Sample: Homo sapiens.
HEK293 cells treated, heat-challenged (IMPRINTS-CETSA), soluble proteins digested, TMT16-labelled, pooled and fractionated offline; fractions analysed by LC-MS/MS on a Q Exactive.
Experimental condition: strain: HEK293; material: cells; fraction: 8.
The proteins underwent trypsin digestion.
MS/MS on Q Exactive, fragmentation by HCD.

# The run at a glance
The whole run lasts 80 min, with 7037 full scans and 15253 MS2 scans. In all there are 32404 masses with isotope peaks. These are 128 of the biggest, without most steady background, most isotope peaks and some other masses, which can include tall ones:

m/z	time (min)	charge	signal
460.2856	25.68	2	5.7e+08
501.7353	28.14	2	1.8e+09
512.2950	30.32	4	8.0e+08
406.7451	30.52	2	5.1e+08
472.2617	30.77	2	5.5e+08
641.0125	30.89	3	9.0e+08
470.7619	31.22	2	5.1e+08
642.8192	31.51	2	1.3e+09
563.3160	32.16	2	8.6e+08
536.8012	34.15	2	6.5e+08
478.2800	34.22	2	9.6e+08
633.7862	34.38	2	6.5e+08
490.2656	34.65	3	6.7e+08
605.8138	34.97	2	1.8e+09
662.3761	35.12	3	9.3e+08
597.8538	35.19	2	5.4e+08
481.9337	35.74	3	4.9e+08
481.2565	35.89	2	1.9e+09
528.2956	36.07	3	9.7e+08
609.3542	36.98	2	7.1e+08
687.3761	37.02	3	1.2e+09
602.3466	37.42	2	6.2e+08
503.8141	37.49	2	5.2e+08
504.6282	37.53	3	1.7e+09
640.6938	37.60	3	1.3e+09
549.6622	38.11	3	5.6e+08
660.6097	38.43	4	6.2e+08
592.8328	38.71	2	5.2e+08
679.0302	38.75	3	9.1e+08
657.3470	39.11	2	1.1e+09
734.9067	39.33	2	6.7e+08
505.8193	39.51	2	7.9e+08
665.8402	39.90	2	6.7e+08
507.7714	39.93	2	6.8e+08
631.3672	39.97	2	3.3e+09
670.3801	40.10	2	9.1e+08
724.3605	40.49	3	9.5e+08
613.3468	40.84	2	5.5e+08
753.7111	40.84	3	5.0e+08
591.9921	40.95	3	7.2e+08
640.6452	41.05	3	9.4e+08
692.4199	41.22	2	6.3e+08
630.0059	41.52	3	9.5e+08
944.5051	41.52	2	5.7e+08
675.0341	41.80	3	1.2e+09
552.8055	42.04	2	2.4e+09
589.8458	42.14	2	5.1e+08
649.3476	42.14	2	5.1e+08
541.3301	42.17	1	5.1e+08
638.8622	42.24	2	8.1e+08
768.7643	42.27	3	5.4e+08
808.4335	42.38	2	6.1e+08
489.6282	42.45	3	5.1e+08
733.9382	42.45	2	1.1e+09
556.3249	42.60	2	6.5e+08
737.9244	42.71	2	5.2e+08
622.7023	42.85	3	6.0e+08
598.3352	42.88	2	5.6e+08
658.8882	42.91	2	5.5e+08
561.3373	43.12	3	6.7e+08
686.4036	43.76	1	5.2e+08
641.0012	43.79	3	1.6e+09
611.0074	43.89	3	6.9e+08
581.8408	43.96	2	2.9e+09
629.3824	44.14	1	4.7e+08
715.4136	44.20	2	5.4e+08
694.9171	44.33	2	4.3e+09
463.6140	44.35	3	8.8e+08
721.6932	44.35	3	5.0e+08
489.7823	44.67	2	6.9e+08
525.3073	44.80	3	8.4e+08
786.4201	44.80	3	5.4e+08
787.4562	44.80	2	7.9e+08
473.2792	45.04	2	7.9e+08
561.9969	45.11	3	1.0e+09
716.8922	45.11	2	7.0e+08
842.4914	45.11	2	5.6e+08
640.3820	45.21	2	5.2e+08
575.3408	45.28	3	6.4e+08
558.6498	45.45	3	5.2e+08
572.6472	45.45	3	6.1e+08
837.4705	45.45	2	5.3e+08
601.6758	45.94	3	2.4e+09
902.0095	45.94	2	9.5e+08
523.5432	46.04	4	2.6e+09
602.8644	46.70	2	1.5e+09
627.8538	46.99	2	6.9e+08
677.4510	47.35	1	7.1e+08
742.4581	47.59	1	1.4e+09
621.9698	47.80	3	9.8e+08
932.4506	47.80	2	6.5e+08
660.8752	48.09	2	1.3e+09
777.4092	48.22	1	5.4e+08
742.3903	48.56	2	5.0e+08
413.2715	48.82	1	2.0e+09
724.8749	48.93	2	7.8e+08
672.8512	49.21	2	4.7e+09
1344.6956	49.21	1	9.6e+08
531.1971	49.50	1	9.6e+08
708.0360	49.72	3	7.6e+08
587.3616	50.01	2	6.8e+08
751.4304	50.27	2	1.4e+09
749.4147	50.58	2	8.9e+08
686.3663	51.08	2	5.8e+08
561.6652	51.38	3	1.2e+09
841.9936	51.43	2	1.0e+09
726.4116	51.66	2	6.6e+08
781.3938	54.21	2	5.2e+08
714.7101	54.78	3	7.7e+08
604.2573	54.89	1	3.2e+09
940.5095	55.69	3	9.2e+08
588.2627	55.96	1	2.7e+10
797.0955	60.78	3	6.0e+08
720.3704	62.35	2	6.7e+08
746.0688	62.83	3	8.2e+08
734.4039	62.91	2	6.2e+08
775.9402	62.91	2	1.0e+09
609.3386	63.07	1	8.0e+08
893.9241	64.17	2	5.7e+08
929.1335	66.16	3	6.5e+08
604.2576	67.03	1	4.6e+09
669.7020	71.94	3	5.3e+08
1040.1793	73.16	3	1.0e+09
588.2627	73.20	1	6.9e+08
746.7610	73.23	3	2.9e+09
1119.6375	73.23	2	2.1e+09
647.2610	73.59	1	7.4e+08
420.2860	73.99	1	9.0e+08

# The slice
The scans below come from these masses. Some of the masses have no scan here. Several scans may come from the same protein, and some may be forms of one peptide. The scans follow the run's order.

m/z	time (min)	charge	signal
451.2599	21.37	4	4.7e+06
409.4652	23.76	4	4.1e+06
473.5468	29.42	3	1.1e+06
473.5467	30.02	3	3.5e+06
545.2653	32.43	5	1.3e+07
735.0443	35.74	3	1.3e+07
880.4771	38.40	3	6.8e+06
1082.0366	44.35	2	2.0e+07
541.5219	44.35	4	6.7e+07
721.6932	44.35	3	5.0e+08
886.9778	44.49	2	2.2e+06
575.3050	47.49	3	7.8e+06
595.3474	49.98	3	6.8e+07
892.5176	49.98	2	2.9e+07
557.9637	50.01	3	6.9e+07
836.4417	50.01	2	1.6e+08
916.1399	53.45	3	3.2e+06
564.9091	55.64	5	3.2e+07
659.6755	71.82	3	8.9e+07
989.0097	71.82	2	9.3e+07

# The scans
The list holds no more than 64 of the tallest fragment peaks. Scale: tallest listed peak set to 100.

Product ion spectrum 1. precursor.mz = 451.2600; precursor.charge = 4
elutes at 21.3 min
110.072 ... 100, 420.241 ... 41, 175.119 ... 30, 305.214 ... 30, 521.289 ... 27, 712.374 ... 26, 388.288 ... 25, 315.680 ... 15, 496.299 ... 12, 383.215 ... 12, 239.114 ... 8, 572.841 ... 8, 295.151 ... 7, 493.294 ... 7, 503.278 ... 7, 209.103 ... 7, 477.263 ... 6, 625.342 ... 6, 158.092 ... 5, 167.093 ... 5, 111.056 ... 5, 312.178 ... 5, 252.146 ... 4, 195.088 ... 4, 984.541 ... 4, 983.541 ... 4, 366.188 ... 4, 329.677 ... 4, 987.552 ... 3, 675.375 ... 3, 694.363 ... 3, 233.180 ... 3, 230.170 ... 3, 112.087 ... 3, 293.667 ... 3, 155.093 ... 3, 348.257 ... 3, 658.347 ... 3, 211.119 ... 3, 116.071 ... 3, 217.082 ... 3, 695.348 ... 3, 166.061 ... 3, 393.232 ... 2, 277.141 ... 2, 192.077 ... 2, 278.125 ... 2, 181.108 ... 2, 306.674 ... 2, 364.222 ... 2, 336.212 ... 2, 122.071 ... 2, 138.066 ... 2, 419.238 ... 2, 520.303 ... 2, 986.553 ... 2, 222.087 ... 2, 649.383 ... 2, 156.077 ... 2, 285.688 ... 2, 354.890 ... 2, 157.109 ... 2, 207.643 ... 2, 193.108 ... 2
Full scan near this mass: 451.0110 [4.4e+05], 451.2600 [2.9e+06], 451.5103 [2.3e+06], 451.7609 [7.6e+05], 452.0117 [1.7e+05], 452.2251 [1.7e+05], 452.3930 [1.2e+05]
Top hit: (tmtpro)-DTHK(tmtpro)SEIAHR
Conf.: confident
Fragment ions:
110.072: immonium H
420.241: b1
175.119: y1
305.214: cleaved tag
521.289: b2
712.374: y6
496.299: y4
383.215: y3
239.114: TH internal
572.841: y7++
295.151: y2-NH3
493.294: a2
503.278: b2-H2O
209.103: AH internal
625.342: y5
158.092: y1-NH3
312.178: y2
366.188: y3-NH3
329.677: b3++
694.363: y6-H2O
112.087: immonium R-NH3
658.347: b3
211.119: TH-CO internal
217.082: SE internal
695.348: y6-NH3
393.232: b5+++
181.108: AH-CO internal
364.222: b4+++
649.383: K(tmtpro)SE internal
157.109: y1-H2O

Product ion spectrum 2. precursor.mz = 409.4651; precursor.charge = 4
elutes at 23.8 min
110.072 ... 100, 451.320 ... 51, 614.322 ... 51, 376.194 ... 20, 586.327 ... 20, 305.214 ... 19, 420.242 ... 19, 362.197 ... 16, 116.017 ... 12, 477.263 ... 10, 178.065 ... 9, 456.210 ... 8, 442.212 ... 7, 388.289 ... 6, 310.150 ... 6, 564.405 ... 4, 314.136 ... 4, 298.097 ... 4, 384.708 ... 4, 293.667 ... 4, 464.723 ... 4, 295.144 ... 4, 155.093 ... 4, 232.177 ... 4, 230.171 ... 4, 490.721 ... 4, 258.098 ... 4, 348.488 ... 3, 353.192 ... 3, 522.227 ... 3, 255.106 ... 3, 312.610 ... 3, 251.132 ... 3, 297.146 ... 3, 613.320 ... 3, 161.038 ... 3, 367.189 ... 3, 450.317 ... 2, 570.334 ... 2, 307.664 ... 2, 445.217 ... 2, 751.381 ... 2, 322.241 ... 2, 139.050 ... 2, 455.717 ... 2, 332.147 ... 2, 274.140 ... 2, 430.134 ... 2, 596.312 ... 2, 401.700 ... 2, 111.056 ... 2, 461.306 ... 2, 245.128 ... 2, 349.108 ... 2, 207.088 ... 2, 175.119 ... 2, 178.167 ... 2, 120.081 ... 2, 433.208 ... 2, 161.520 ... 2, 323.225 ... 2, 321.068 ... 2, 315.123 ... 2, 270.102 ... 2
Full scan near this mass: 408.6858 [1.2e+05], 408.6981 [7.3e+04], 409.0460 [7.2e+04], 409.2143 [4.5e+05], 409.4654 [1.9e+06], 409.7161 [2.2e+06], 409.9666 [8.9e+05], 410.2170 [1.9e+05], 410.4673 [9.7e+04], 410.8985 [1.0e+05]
Top hit: (tmtpro)-DGHHC(cam)C(cam)LK(tmtpro)
Conf.: confident
Fragment ions:
110.072: immonium H
451.320: y1
614.322: b3
376.194: b4++
586.327: a3
305.214: cleaved tag
420.242: b1
477.263: b2
456.210: b5++
564.405: y2
298.097: HC(cam) internal
251.132: b4+++
367.189: b4-H2O++
307.664: b3++
751.381: b4
332.147: GHH internal
596.312: b3-H2O
321.068: C(cam)C(cam) internal
270.102: HC(cam)-CO internal

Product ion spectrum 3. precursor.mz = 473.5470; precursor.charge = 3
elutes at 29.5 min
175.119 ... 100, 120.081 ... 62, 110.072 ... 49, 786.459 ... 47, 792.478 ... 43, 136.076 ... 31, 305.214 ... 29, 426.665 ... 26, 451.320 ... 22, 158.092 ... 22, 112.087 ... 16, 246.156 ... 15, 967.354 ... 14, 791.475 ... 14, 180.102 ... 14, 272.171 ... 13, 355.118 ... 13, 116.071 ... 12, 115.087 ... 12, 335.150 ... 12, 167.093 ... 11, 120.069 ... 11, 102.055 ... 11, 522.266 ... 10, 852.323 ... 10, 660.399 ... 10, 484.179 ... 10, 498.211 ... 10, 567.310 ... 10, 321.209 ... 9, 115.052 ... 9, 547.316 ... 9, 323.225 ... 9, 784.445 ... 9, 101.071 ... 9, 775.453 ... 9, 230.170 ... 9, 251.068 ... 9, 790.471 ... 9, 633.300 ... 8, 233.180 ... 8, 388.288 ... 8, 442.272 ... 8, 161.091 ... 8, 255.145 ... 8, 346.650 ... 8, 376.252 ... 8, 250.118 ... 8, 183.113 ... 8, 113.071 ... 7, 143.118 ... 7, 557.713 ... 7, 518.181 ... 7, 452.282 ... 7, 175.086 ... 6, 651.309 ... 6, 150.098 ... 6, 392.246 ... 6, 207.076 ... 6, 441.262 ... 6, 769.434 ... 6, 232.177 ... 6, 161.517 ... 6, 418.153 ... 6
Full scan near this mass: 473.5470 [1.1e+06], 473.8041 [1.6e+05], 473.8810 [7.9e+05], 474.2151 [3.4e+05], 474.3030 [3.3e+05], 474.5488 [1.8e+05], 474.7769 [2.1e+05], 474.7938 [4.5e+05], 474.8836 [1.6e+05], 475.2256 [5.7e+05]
Top hit: (tmtpro)-FDC(cam)H(cam)YC(cam)R
Conf.: fairly confident
Fragment ions:
175.119: y1
120.081: immonium F
110.072: immonium H
136.076: immonium Y
305.214: cleaved tag
426.665: y5++
158.092: y1-NH3
112.087: immonium R-NH3
967.354: y6
355.118: C(cam)H(cam) internal
335.150: y2
852.323: y5
484.179: y6++
498.211: y3
567.310: b2
346.650: y4++
518.181: C(cam)H(cam)Y internal
452.282: b1
418.153: y5-NH3++

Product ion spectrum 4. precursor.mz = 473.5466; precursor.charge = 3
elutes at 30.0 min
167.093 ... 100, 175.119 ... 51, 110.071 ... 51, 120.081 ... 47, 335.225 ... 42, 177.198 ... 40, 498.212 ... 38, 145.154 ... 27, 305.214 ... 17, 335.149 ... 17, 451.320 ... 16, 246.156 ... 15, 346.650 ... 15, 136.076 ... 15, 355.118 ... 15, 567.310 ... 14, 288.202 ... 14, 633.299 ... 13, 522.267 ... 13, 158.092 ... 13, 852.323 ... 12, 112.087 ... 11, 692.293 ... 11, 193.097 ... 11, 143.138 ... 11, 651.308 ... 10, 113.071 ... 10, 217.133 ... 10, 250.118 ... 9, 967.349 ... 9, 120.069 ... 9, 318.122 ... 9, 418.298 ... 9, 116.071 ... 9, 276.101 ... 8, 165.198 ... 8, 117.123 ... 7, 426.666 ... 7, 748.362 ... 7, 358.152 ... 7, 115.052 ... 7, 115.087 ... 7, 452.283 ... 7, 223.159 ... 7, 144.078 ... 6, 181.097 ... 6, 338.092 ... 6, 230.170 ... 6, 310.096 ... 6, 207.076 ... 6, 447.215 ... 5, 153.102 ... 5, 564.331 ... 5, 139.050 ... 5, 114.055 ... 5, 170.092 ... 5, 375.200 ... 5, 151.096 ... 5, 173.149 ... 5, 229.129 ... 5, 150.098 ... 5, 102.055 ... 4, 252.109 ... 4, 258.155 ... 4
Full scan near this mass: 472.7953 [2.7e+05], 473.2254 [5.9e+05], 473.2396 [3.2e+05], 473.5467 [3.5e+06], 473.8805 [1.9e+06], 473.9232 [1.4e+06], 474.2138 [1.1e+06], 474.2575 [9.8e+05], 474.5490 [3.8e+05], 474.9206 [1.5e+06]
The same precursor as scan 3. Recurring here: scan 3's b2, y1, y2, y3, y4++, y5, y5++ and y6.
Top hit: (tmtpro)-FDC(cam)H(cam)YC(cam)R
Conf.: fairly confident
Fragment ions:
175.119: y1
110.071: immonium H
120.081: immonium F
498.212: y3
305.214: cleaved tag
335.149: y2
346.650: y4++
136.076: immonium Y
567.310: b2
158.092: y1-NH3
852.323: y5
112.087: immonium R-NH3
692.293: y4
967.349: y6
318.122: y2-NH3
426.666: y5++
452.283: b1

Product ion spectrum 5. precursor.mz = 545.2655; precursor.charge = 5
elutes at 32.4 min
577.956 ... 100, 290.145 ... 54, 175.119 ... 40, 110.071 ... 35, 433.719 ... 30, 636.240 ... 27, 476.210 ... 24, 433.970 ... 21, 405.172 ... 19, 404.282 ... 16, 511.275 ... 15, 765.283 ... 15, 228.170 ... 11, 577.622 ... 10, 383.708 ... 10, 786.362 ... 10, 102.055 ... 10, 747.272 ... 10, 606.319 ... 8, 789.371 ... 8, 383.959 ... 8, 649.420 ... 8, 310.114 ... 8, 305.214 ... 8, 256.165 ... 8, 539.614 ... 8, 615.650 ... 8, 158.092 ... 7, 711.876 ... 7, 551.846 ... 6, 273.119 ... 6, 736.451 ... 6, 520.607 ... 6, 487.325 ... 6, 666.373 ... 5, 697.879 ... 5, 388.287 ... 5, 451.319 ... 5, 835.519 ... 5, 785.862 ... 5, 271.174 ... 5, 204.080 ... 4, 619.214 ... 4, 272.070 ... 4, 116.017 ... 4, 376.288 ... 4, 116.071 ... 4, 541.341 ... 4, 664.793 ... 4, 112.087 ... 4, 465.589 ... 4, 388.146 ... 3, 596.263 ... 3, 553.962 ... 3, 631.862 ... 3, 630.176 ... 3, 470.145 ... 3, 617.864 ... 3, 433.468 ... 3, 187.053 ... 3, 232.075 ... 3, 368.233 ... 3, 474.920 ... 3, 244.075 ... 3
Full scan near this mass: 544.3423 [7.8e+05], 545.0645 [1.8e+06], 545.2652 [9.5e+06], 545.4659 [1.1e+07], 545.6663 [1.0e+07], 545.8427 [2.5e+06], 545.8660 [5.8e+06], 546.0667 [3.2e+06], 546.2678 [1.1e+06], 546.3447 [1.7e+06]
Top hit: (tmtpro)-VHK(tmtpro)EC(cam)C(cam)HGDLLEC(cam)ADDR
Conf.: confident
Fragment ions:
577.956: b9+++
290.145: y2
175.119: y1
110.071: immonium H
636.240: y5
476.210: y4
405.172: y3
404.282: b1
765.283: y6
102.055: immonium E
747.272: y6-H2O
310.114: y5-NH3++
305.214: cleaved tag
539.614: b8+++
615.650: b10+++
158.092: y1-NH3
711.876: b6++
551.846: b4++
273.119: y2-NH3
520.607: b7+++
487.325: b3++
271.174: b2++
204.080: C(cam)A-CO internal
619.214: y5-NH3
376.288: a1
541.341: b2
112.087: immonium R-NH3
388.146: y3-NH3
631.862: b5++
470.145: C(cam)HGD internal
232.075: C(cam)A internal
368.233: b4+++
474.920: b6+++

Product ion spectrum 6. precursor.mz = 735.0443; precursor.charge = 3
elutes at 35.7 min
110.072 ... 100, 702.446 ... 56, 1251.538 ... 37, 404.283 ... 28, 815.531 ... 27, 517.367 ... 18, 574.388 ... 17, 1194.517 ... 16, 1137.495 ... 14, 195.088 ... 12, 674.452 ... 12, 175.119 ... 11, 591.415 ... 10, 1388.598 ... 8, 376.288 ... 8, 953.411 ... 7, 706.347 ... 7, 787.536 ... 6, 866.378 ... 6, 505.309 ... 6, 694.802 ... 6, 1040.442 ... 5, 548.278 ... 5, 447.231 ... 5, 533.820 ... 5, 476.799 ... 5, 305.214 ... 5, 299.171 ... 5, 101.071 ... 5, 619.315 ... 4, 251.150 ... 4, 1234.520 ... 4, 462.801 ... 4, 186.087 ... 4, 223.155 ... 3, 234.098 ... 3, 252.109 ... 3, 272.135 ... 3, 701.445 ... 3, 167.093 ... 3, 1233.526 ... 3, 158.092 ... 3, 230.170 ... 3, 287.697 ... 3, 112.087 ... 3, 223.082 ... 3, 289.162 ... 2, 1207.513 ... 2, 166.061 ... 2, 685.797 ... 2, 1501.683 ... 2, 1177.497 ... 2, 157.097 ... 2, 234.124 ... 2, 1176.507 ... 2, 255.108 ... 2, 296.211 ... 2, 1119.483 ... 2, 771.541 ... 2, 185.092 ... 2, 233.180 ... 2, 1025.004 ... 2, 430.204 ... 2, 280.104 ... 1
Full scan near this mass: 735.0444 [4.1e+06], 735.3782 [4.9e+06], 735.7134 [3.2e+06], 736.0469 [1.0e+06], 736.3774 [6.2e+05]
Top hit: (tmtpro)-VLGQLHGGPSSC(cam)SATGTNR
Conf.: confident
Fragment ions:
110.072: immonium H
702.446: b4
1251.538: y13
404.283: b1
815.531: b5
517.367: b2
574.388: b3
1194.517: y12
1137.495: y11
195.088: HG internal
674.452: a4
175.119: y1
1388.598: y14
376.288: a1
953.411: y9
706.347: y7
787.536: a5
866.378: y8
505.309: b7++
694.802: y14++
1040.442: y10
548.278: y5
447.231: y4
533.820: b8++
476.799: b6++
305.214: cleaved tag
299.171: LGQ internal
101.071: immonium Q
619.315: y6
251.150: LH internal
1234.520: y13-NH3
186.087: GQ internal
223.155: LH-CO internal
252.109: HGG internal
272.135: y2-NH3
167.093: HG-CO internal
1233.526: y13-H2O
158.092: y1-NH3
112.087: immonium R-NH3
289.162: y2
685.797: y14-H2O++
1501.683: y15
1177.497: y12-NH3
157.097: PS-CO internal
1176.507: y12-H2O
1119.483: y11-H2O
185.092: PS internal
430.204: y4-NH3

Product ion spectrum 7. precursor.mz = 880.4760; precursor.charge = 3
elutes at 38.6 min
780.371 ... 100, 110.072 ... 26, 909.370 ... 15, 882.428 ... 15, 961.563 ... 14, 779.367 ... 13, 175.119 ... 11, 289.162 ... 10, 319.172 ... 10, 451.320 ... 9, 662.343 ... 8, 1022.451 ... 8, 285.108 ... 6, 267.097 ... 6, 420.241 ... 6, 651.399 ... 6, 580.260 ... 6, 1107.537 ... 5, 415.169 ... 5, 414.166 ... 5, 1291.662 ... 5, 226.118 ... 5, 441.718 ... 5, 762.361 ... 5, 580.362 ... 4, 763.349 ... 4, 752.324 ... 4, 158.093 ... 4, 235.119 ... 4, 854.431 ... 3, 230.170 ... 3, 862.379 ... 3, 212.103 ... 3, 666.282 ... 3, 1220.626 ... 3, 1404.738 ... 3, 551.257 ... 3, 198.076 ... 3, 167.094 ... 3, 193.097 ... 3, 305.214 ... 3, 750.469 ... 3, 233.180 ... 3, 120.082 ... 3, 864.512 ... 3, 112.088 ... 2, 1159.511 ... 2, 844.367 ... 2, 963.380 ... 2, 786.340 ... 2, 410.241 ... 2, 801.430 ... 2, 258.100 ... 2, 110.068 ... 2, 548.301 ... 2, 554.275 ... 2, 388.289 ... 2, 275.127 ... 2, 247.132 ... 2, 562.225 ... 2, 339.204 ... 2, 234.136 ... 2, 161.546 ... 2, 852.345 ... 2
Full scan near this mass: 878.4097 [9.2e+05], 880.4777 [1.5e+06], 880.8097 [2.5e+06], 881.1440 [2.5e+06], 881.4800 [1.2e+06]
Top hit: no peptide assigned

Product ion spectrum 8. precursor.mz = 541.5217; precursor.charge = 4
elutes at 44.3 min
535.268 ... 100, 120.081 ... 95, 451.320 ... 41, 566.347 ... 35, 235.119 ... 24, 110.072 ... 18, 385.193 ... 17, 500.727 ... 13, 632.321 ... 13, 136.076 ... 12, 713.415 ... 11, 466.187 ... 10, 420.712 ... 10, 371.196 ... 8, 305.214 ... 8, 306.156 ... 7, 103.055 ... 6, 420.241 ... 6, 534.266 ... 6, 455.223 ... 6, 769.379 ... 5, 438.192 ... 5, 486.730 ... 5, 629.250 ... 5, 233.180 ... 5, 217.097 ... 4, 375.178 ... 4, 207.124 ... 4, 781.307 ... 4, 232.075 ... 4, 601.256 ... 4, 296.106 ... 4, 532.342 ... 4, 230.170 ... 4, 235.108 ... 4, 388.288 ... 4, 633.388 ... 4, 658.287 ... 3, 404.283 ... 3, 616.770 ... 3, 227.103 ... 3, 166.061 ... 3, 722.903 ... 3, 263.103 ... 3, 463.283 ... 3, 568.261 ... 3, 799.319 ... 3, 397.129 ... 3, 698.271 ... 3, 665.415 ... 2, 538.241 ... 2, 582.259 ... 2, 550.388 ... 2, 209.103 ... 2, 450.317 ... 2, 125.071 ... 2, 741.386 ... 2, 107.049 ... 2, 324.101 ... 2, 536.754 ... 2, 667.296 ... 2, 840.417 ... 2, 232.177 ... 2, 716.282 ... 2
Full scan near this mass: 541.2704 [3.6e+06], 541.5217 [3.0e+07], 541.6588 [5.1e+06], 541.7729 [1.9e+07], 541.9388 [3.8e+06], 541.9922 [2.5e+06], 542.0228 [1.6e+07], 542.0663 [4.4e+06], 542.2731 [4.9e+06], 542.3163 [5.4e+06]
Top hit: (tmtpro)-DDPHAC(cam)YSTVFDK(tmtpro)
Conf.: confident
Fragment ions:
535.268: b2
120.081: immonium F
451.320: y1
566.347: y2
235.119: PH internal
110.072: immonium H
385.193: b4++
500.727: b6++
632.321: b3
136.076: immonium Y
713.415: y3
466.187: PHAC(cam) internal
420.712: b5++
305.214: cleaved tag
306.156: PHA internal
420.241: b1
769.379: b4
629.250: PHAC(cam)Y internal
207.124: PH-CO internal
232.075: AC(cam) internal
296.106: C(cam)Y-CO internal
235.108: FD-CO internal
616.770: b8-H2O++
263.103: FD internal
582.259: b7++
209.103: HA internal
741.386: a4
324.101: C(cam)Y internal
667.296: b9-H2O++
840.417: b5
716.282: PHAC(cam)YS internal

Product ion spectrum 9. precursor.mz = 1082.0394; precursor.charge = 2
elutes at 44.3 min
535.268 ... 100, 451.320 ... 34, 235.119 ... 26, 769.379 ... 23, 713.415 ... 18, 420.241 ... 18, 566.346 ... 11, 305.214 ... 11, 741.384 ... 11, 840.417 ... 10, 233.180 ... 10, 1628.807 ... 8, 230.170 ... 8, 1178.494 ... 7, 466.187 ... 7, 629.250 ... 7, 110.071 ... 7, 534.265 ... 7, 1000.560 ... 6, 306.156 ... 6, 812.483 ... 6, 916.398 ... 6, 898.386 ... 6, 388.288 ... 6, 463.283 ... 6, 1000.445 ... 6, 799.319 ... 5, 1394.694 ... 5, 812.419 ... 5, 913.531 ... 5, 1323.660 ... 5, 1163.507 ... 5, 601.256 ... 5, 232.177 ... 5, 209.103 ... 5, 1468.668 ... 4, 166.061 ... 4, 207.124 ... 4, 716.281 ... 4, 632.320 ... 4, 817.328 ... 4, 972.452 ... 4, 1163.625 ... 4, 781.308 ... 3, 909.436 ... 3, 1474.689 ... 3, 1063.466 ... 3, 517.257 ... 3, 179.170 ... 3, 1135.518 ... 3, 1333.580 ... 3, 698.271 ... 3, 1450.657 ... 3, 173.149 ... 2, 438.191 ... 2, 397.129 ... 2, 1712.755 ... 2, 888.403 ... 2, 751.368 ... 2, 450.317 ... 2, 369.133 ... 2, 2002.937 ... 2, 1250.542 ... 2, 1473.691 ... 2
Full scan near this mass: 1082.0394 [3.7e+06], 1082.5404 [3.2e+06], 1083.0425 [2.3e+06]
The same neutral mass as scan 8, at another charge and at about the same time. Shared peaks include that scan's b1, b2, b3, b4, b5, y1, y2 and y3.
Top hit: (tmtpro)-DDPHAC(cam)YSTVFDK(tmtpro)
Conf.: confident
Fragment ions:
535.268: b2
451.320: y1
235.119: PH internal
769.379: b4
713.415: y3
420.241: b1
566.346: y2
305.214: cleaved tag
741.384: a4
840.417: b5
1628.807: y11
466.187: PHAC(cam) internal
629.250: PHAC(cam)Y internal
110.071: immonium H
1000.560: y6
306.156: PHA internal
812.483: y4
1000.445: b6
1394.694: y9
812.419: a5
913.531: y5
1323.660: y8
1163.507: b7
209.103: HA internal
207.124: PH-CO internal
716.281: PHAC(cam)YS internal
632.320: b3
972.452: a6
1163.625: y7
517.257: b2-H2O
1135.518: a7
1333.580: b9-H2O
1450.657: b10
1712.755: b12
751.368: b4-H2O
369.133: HAC(cam) internal
1250.542: b8

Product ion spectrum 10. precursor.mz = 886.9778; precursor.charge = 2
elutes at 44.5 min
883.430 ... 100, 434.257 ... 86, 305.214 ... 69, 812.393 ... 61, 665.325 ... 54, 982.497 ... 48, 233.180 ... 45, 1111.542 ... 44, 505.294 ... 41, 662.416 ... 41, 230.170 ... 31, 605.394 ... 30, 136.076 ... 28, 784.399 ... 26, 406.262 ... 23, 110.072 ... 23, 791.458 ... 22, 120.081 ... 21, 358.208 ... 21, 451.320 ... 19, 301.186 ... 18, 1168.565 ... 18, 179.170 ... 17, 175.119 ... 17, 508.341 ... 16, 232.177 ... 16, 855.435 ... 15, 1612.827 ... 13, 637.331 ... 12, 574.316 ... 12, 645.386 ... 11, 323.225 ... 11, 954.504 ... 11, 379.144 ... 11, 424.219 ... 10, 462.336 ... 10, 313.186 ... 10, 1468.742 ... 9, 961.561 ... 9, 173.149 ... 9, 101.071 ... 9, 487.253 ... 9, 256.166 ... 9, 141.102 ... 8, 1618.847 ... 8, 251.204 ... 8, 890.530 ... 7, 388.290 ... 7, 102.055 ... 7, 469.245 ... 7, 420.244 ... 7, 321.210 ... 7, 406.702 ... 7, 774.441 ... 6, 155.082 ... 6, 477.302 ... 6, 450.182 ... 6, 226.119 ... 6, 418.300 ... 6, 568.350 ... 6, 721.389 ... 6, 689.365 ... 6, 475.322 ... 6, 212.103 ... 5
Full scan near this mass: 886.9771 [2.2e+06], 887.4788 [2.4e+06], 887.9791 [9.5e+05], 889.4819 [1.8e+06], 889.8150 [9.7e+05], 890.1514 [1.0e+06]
Top hit: no reliable match

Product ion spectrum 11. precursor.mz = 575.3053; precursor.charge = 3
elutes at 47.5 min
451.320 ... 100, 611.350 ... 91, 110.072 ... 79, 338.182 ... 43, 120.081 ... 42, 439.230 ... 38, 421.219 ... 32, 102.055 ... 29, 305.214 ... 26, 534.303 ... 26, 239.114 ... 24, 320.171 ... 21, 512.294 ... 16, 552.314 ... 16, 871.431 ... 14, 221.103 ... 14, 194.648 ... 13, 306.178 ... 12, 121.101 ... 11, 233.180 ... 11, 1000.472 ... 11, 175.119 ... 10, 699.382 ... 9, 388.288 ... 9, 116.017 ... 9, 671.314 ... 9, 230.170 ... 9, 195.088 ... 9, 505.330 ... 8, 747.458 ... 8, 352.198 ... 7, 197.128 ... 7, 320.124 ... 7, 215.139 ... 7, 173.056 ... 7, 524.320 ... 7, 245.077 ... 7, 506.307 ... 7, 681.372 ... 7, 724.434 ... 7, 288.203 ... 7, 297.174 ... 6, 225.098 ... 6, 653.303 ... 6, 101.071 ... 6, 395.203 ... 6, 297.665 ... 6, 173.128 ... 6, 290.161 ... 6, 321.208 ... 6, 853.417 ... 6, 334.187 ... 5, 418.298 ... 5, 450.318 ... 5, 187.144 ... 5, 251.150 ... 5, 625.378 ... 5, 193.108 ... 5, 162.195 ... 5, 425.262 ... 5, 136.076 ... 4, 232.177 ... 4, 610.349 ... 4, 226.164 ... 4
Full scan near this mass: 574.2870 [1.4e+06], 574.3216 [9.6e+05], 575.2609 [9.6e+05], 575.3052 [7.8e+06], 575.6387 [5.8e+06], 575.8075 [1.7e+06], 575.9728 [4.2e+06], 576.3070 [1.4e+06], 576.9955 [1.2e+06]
Top hit: SLHTLFGDELC(cam)K(tmtpro)
Conf.: confident
Fragment ions:
451.320: y1
611.350: y2
110.072: immonium H
338.182: b3
120.081: immonium F
439.230: b4
421.219: b4-H2O
102.055: immonium E
305.214: cleaved tag
534.303: b5-H2O
239.114: HT internal
320.171: b3-H2O
552.314: b5
871.431: b8
221.103: HT-H2O internal
306.178: y2++
1000.472: b9
699.382: b6
352.198: LHT internal
197.128: TL-H2O internal
320.124: FGD internal
215.139: TL internal
173.056: GD internal
524.320: a5
245.077: DE internal
681.372: b6-H2O
724.434: y3
297.665: y2-NH3++
173.128: a2
853.417: b8-H2O
334.187: LHT-H2O internal
187.144: TL-CO internal
251.150: LH internal
226.164: y1++

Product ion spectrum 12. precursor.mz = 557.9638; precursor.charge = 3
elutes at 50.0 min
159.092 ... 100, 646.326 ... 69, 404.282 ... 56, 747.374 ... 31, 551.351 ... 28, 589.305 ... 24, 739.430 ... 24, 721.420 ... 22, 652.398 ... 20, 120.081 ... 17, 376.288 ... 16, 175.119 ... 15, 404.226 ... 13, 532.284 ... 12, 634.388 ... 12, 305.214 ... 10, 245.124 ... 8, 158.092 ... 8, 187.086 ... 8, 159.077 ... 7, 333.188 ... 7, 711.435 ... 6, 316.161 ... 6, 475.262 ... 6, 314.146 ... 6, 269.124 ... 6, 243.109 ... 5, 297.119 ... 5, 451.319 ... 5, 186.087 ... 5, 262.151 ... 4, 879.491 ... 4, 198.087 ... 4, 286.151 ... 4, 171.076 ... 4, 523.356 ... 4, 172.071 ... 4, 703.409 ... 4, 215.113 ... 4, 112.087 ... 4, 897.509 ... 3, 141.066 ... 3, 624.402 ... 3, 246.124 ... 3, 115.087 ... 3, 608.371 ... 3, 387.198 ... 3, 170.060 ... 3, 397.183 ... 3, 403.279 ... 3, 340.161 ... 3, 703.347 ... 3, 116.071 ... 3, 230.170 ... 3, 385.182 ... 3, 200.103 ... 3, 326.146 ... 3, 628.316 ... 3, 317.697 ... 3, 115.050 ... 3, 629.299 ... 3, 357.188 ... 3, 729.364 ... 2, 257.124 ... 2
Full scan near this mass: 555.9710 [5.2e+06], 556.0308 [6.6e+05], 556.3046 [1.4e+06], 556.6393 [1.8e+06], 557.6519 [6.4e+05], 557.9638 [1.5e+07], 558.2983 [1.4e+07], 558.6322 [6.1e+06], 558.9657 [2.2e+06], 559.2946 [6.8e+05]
Top hit: (tmtpro)-VFTSWTGGGAAASR
Conf.: confident
Fragment ions:
159.092: immonium W
646.326: y8
404.282: b1
747.374: y9
551.351: b2
589.305: y7
739.430: b4
721.420: b4-H2O
652.398: b3
120.081: immonium F
376.288: a1
175.119: y1
404.226: y4
532.284: y6
634.388: b3-H2O
305.214: cleaved tag
245.124: y2-NH3
158.092: y1-NH3
159.077: TG internal
333.188: y3
711.435: a4
316.161: y3-NH3
475.262: y5
243.109: GGGA internal
186.087: GGA internal
262.151: y2
286.151: y7-H2O++
523.356: a2
172.071: GGG internal
112.087: immonium R-NH3
141.066: TG-H2O internal
624.402: a3
387.198: y4-NH3
200.103: GAA internal
628.316: y8-H2O
115.050: GG internal
629.299: y8-NH3
729.364: y9-H2O
257.124: GGAA internal

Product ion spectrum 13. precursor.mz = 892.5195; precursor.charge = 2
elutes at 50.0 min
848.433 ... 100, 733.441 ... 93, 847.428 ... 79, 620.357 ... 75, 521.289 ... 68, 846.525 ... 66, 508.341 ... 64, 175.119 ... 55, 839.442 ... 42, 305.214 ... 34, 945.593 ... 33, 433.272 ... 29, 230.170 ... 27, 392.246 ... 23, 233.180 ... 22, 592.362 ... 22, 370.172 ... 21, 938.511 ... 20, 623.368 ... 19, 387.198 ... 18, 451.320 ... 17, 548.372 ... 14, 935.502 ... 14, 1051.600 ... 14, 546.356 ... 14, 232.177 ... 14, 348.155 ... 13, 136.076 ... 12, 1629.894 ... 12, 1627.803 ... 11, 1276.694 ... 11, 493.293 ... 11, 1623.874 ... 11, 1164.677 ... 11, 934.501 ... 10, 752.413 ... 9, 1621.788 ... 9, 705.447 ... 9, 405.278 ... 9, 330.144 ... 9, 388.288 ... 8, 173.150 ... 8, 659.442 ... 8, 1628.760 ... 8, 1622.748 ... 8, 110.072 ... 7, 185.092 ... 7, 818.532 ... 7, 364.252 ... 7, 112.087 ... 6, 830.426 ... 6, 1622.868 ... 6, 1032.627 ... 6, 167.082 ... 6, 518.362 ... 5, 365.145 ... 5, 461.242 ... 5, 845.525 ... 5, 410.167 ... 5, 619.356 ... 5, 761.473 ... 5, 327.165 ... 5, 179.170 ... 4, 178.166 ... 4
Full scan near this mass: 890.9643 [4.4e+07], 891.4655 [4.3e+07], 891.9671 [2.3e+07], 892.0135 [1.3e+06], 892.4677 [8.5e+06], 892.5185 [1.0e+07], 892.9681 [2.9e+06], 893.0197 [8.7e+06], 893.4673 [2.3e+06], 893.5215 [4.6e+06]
Top hit: (tmtpro)-SEVLLVSEDGK(tmtpro)
Conf.: confident
Fragment ions:
733.441: b4
620.357: b3
521.289: b2
846.525: b5
508.341: y2
839.442: y5
305.214: cleaved tag
945.593: b6
392.246: b1
592.362: a3
938.511: y6
623.368: y3
451.320: y1
1051.600: y7
1276.694: b9
493.293: a2
1164.677: y8
752.413: y4
705.447: a4
818.532: a5
364.252: a1
1032.627: b7
461.242: y6-NH3++
Likely also present: (tmtpro)-QLIC(cam)DPSYIPDR (2+, m/z 890.96): y1 175.119, y3 387.198, b2 546.356, b3 659.442, y7 847.428, b5 934.501

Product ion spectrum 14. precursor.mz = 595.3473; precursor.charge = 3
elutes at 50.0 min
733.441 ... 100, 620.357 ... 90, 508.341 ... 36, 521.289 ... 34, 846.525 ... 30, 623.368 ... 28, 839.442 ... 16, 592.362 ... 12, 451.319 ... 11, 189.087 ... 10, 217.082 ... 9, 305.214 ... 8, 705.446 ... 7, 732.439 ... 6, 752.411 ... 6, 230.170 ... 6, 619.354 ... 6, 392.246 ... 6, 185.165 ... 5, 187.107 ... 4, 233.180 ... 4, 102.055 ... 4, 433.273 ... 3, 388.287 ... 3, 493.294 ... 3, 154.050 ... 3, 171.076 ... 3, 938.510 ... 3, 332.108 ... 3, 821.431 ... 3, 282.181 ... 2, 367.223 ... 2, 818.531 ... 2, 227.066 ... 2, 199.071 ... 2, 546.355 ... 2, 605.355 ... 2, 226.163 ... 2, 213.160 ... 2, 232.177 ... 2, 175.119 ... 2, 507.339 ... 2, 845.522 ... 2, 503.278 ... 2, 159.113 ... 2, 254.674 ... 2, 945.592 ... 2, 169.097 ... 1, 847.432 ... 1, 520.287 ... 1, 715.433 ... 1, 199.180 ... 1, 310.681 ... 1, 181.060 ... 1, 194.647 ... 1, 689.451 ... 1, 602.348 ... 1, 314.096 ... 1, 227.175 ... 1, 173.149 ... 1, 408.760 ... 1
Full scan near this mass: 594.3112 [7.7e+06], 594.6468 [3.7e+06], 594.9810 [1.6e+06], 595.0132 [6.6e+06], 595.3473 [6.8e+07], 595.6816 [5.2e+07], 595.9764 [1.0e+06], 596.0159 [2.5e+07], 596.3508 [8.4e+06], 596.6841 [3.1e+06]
The same neutral mass as scan 13, at another charge and at about the same time. Shared peaks include scan 13's b5, b6, y1, y2, y3, y4, y5 and y6.
Top hit: (tmtpro)-SEVLLVSEDGK(tmtpro)
Conf.: confident
Fragment ions:
733.441: b4
620.357: b3
508.341: y2
521.289: b2
846.525: b5
623.368: y3
839.442: y5
592.362: a3
451.319: y1
189.087: SE-CO internal
217.082: SE internal
305.214: cleaved tag
705.446: a4
752.411: y4
392.246: b1
185.165: VL-CO internal
187.107: VS internal
102.055: immonium E
493.294: a2
938.510: y6
332.108: SED internal
821.431: y5-H2O
818.531: a5
199.071: SE-H2O internal
605.355: y3-H2O
226.163: y1++
213.160: VL internal
503.278: b2-H2O
159.113: VS-CO internal
254.674: y2++
945.592: b6
169.097: VS-H2O internal
715.433: b4-H2O
199.180: LL-CO internal
602.348: b3-H2O
314.096: SED-H2O internal
227.175: LL internal

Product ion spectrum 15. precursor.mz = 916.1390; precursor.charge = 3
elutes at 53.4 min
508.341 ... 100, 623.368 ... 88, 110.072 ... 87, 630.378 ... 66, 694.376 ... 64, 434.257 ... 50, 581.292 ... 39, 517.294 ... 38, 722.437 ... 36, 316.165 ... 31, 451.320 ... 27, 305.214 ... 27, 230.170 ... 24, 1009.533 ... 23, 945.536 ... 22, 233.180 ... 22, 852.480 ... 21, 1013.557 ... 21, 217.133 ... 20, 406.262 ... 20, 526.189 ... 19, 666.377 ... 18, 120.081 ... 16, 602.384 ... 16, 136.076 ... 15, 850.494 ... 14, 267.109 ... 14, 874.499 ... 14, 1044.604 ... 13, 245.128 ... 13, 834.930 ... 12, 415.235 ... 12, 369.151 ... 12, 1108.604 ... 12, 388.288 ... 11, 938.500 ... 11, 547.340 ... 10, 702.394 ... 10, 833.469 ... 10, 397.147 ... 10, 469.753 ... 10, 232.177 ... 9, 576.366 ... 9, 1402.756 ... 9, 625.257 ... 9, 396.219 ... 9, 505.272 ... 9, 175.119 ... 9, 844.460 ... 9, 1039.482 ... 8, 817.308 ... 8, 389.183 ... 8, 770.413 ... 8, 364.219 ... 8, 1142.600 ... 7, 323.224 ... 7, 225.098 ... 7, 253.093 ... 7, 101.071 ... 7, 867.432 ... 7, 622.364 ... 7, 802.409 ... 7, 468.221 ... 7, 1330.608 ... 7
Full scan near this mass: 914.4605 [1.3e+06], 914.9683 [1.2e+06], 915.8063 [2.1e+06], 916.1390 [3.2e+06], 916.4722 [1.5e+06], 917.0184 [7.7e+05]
Top hit: no reliable match

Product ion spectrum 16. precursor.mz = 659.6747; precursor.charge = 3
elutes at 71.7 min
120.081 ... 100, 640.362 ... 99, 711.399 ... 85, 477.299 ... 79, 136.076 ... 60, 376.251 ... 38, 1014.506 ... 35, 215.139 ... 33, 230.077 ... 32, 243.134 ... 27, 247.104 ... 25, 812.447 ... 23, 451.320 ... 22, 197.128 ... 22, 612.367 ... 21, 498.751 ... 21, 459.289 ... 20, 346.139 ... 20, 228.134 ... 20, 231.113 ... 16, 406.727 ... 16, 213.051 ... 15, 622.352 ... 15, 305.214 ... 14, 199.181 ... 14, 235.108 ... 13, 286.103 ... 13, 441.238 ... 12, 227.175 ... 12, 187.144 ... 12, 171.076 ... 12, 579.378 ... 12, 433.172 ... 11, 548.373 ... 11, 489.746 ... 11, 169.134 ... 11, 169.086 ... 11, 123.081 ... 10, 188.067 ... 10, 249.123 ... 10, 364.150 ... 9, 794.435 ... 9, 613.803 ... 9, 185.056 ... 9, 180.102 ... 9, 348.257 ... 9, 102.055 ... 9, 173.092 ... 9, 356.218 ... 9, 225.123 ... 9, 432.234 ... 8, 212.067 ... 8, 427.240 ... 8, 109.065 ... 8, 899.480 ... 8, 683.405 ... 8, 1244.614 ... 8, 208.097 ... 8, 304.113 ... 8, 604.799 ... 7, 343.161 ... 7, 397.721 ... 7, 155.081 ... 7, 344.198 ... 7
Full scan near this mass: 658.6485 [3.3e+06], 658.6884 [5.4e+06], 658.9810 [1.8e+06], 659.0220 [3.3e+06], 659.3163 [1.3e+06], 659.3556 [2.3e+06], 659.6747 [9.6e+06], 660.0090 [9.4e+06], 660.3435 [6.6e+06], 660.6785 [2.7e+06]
Top hit: (tmtpro)-ATYATSDFTLLELNN
Conf.: confident
Fragment ions:
120.081: immonium F
640.362: b3
711.399: b4
477.299: b2
136.076: immonium Y
376.251: b1
1014.506: b7
215.139: TL internal
230.077: y2-NH3
243.134: LE internal
247.104: y2
812.447: b5
197.128: TL-H2O internal
612.367: a3
459.289: b2-H2O
346.139: DFT-H2O internal
228.134: LN internal
231.113: FT-H2O internal
622.352: b3-H2O
305.214: cleaved tag
199.181: LL-CO internal
235.108: YA internal
286.103: TSD-H2O internal
227.175: LL internal
187.144: TL-CO internal
249.123: FT internal
364.150: DFT internal
794.435: b5-H2O
348.257: a1
102.055: immonium E
173.092: AT internal
356.218: LLE internal
225.123: LE-H2O internal
899.480: b6
683.405: a4
1244.614: b9-H2O
304.113: TSD internal
343.161: y3-NH3
155.081: AT-H2O internal

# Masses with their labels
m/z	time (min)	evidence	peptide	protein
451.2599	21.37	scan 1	(tmtpro)-DTHK(tmtpro)SEIAHR	ALB of Bos taurus, a contaminant
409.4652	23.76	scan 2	(tmtpro)-DGHHC(cam)C(cam)LK(tmtpro)	FHL1
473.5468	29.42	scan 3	(tmtpro)-FDC(cam)H(cam)YC(cam)R	FHL1
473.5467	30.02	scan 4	(tmtpro)-FDC(cam)H(cam)YC(cam)R	FHL1
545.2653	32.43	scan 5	(tmtpro)-VHK(tmtpro)EC(cam)C(cam)HGDLLEC(cam)ADDR	ALB of Bos taurus, a contaminant
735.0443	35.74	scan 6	(tmtpro)-VLGQLHGGPSSC(cam)SATGTNR	Protease 1 (P15636) of Achromobacter lyticus, a contaminant
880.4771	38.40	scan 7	unknown	-
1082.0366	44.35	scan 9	(tmtpro)-DDPHAC(cam)YSTVFDK(tmtpro)	ALB of Bos taurus, a contaminant
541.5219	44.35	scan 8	(tmtpro)-DDPHAC(cam)YSTVFDK(tmtpro)	ALB of Bos taurus, a contaminant
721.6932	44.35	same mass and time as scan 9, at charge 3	(tmtpro)-DDPHAC(cam)YSTVFDK(tmtpro)	ALB of Bos taurus, a contaminant
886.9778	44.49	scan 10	unknown	-
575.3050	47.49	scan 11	SLHTLFGDELC(cam)K(tmtpro)	ALB of Bos taurus, a contaminant
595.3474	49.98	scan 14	(tmtpro)-SEVLLVSEDGK(tmtpro)	NAGK
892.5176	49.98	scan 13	(tmtpro)-SEVLLVSEDGK(tmtpro)	NAGK
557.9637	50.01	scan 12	(tmtpro)-VFTSWTGGGAAASR	Protease 1 (P15636) of Achromobacter lyticus, a contaminant
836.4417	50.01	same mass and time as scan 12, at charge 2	(tmtpro)-VFTSWTGGGAAASR	Protease 1 (P15636) of Achromobacter lyticus, a contaminant
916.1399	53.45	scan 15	unknown	-
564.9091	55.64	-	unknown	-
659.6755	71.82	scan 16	(tmtpro)-ATYATSDFTLLELNN	Protease 1 (P15636) of Achromobacter lyticus, a contaminant
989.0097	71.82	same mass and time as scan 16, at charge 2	(tmtpro)-ATYATSDFTLLELNN	Protease 1 (P15636) of Achromobacter lyticus, a contaminant

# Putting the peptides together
- Scans 1, 5, 8, 9 and 11: 4 peptides of Albumin (ALB, P02769, Bos taurus), a common contaminant. These scans cover residues 25-34, 89-100, 264-280 and 387-399 of its 607 residues.
- Scans 2, 3 and 4: 2 peptides of Four and a half LIM domains protein 1 (FHL1, Q13642). These scans cover residues 5-11 and 23-30 of its 323 residues.
- Scans 6, 12 and 16: 3 peptides of Protease 1 (P15636, Achromobacter lyticus), a common contaminant. These scans cover residues 312-326, 410-428 and 435-448 of its 653 residues.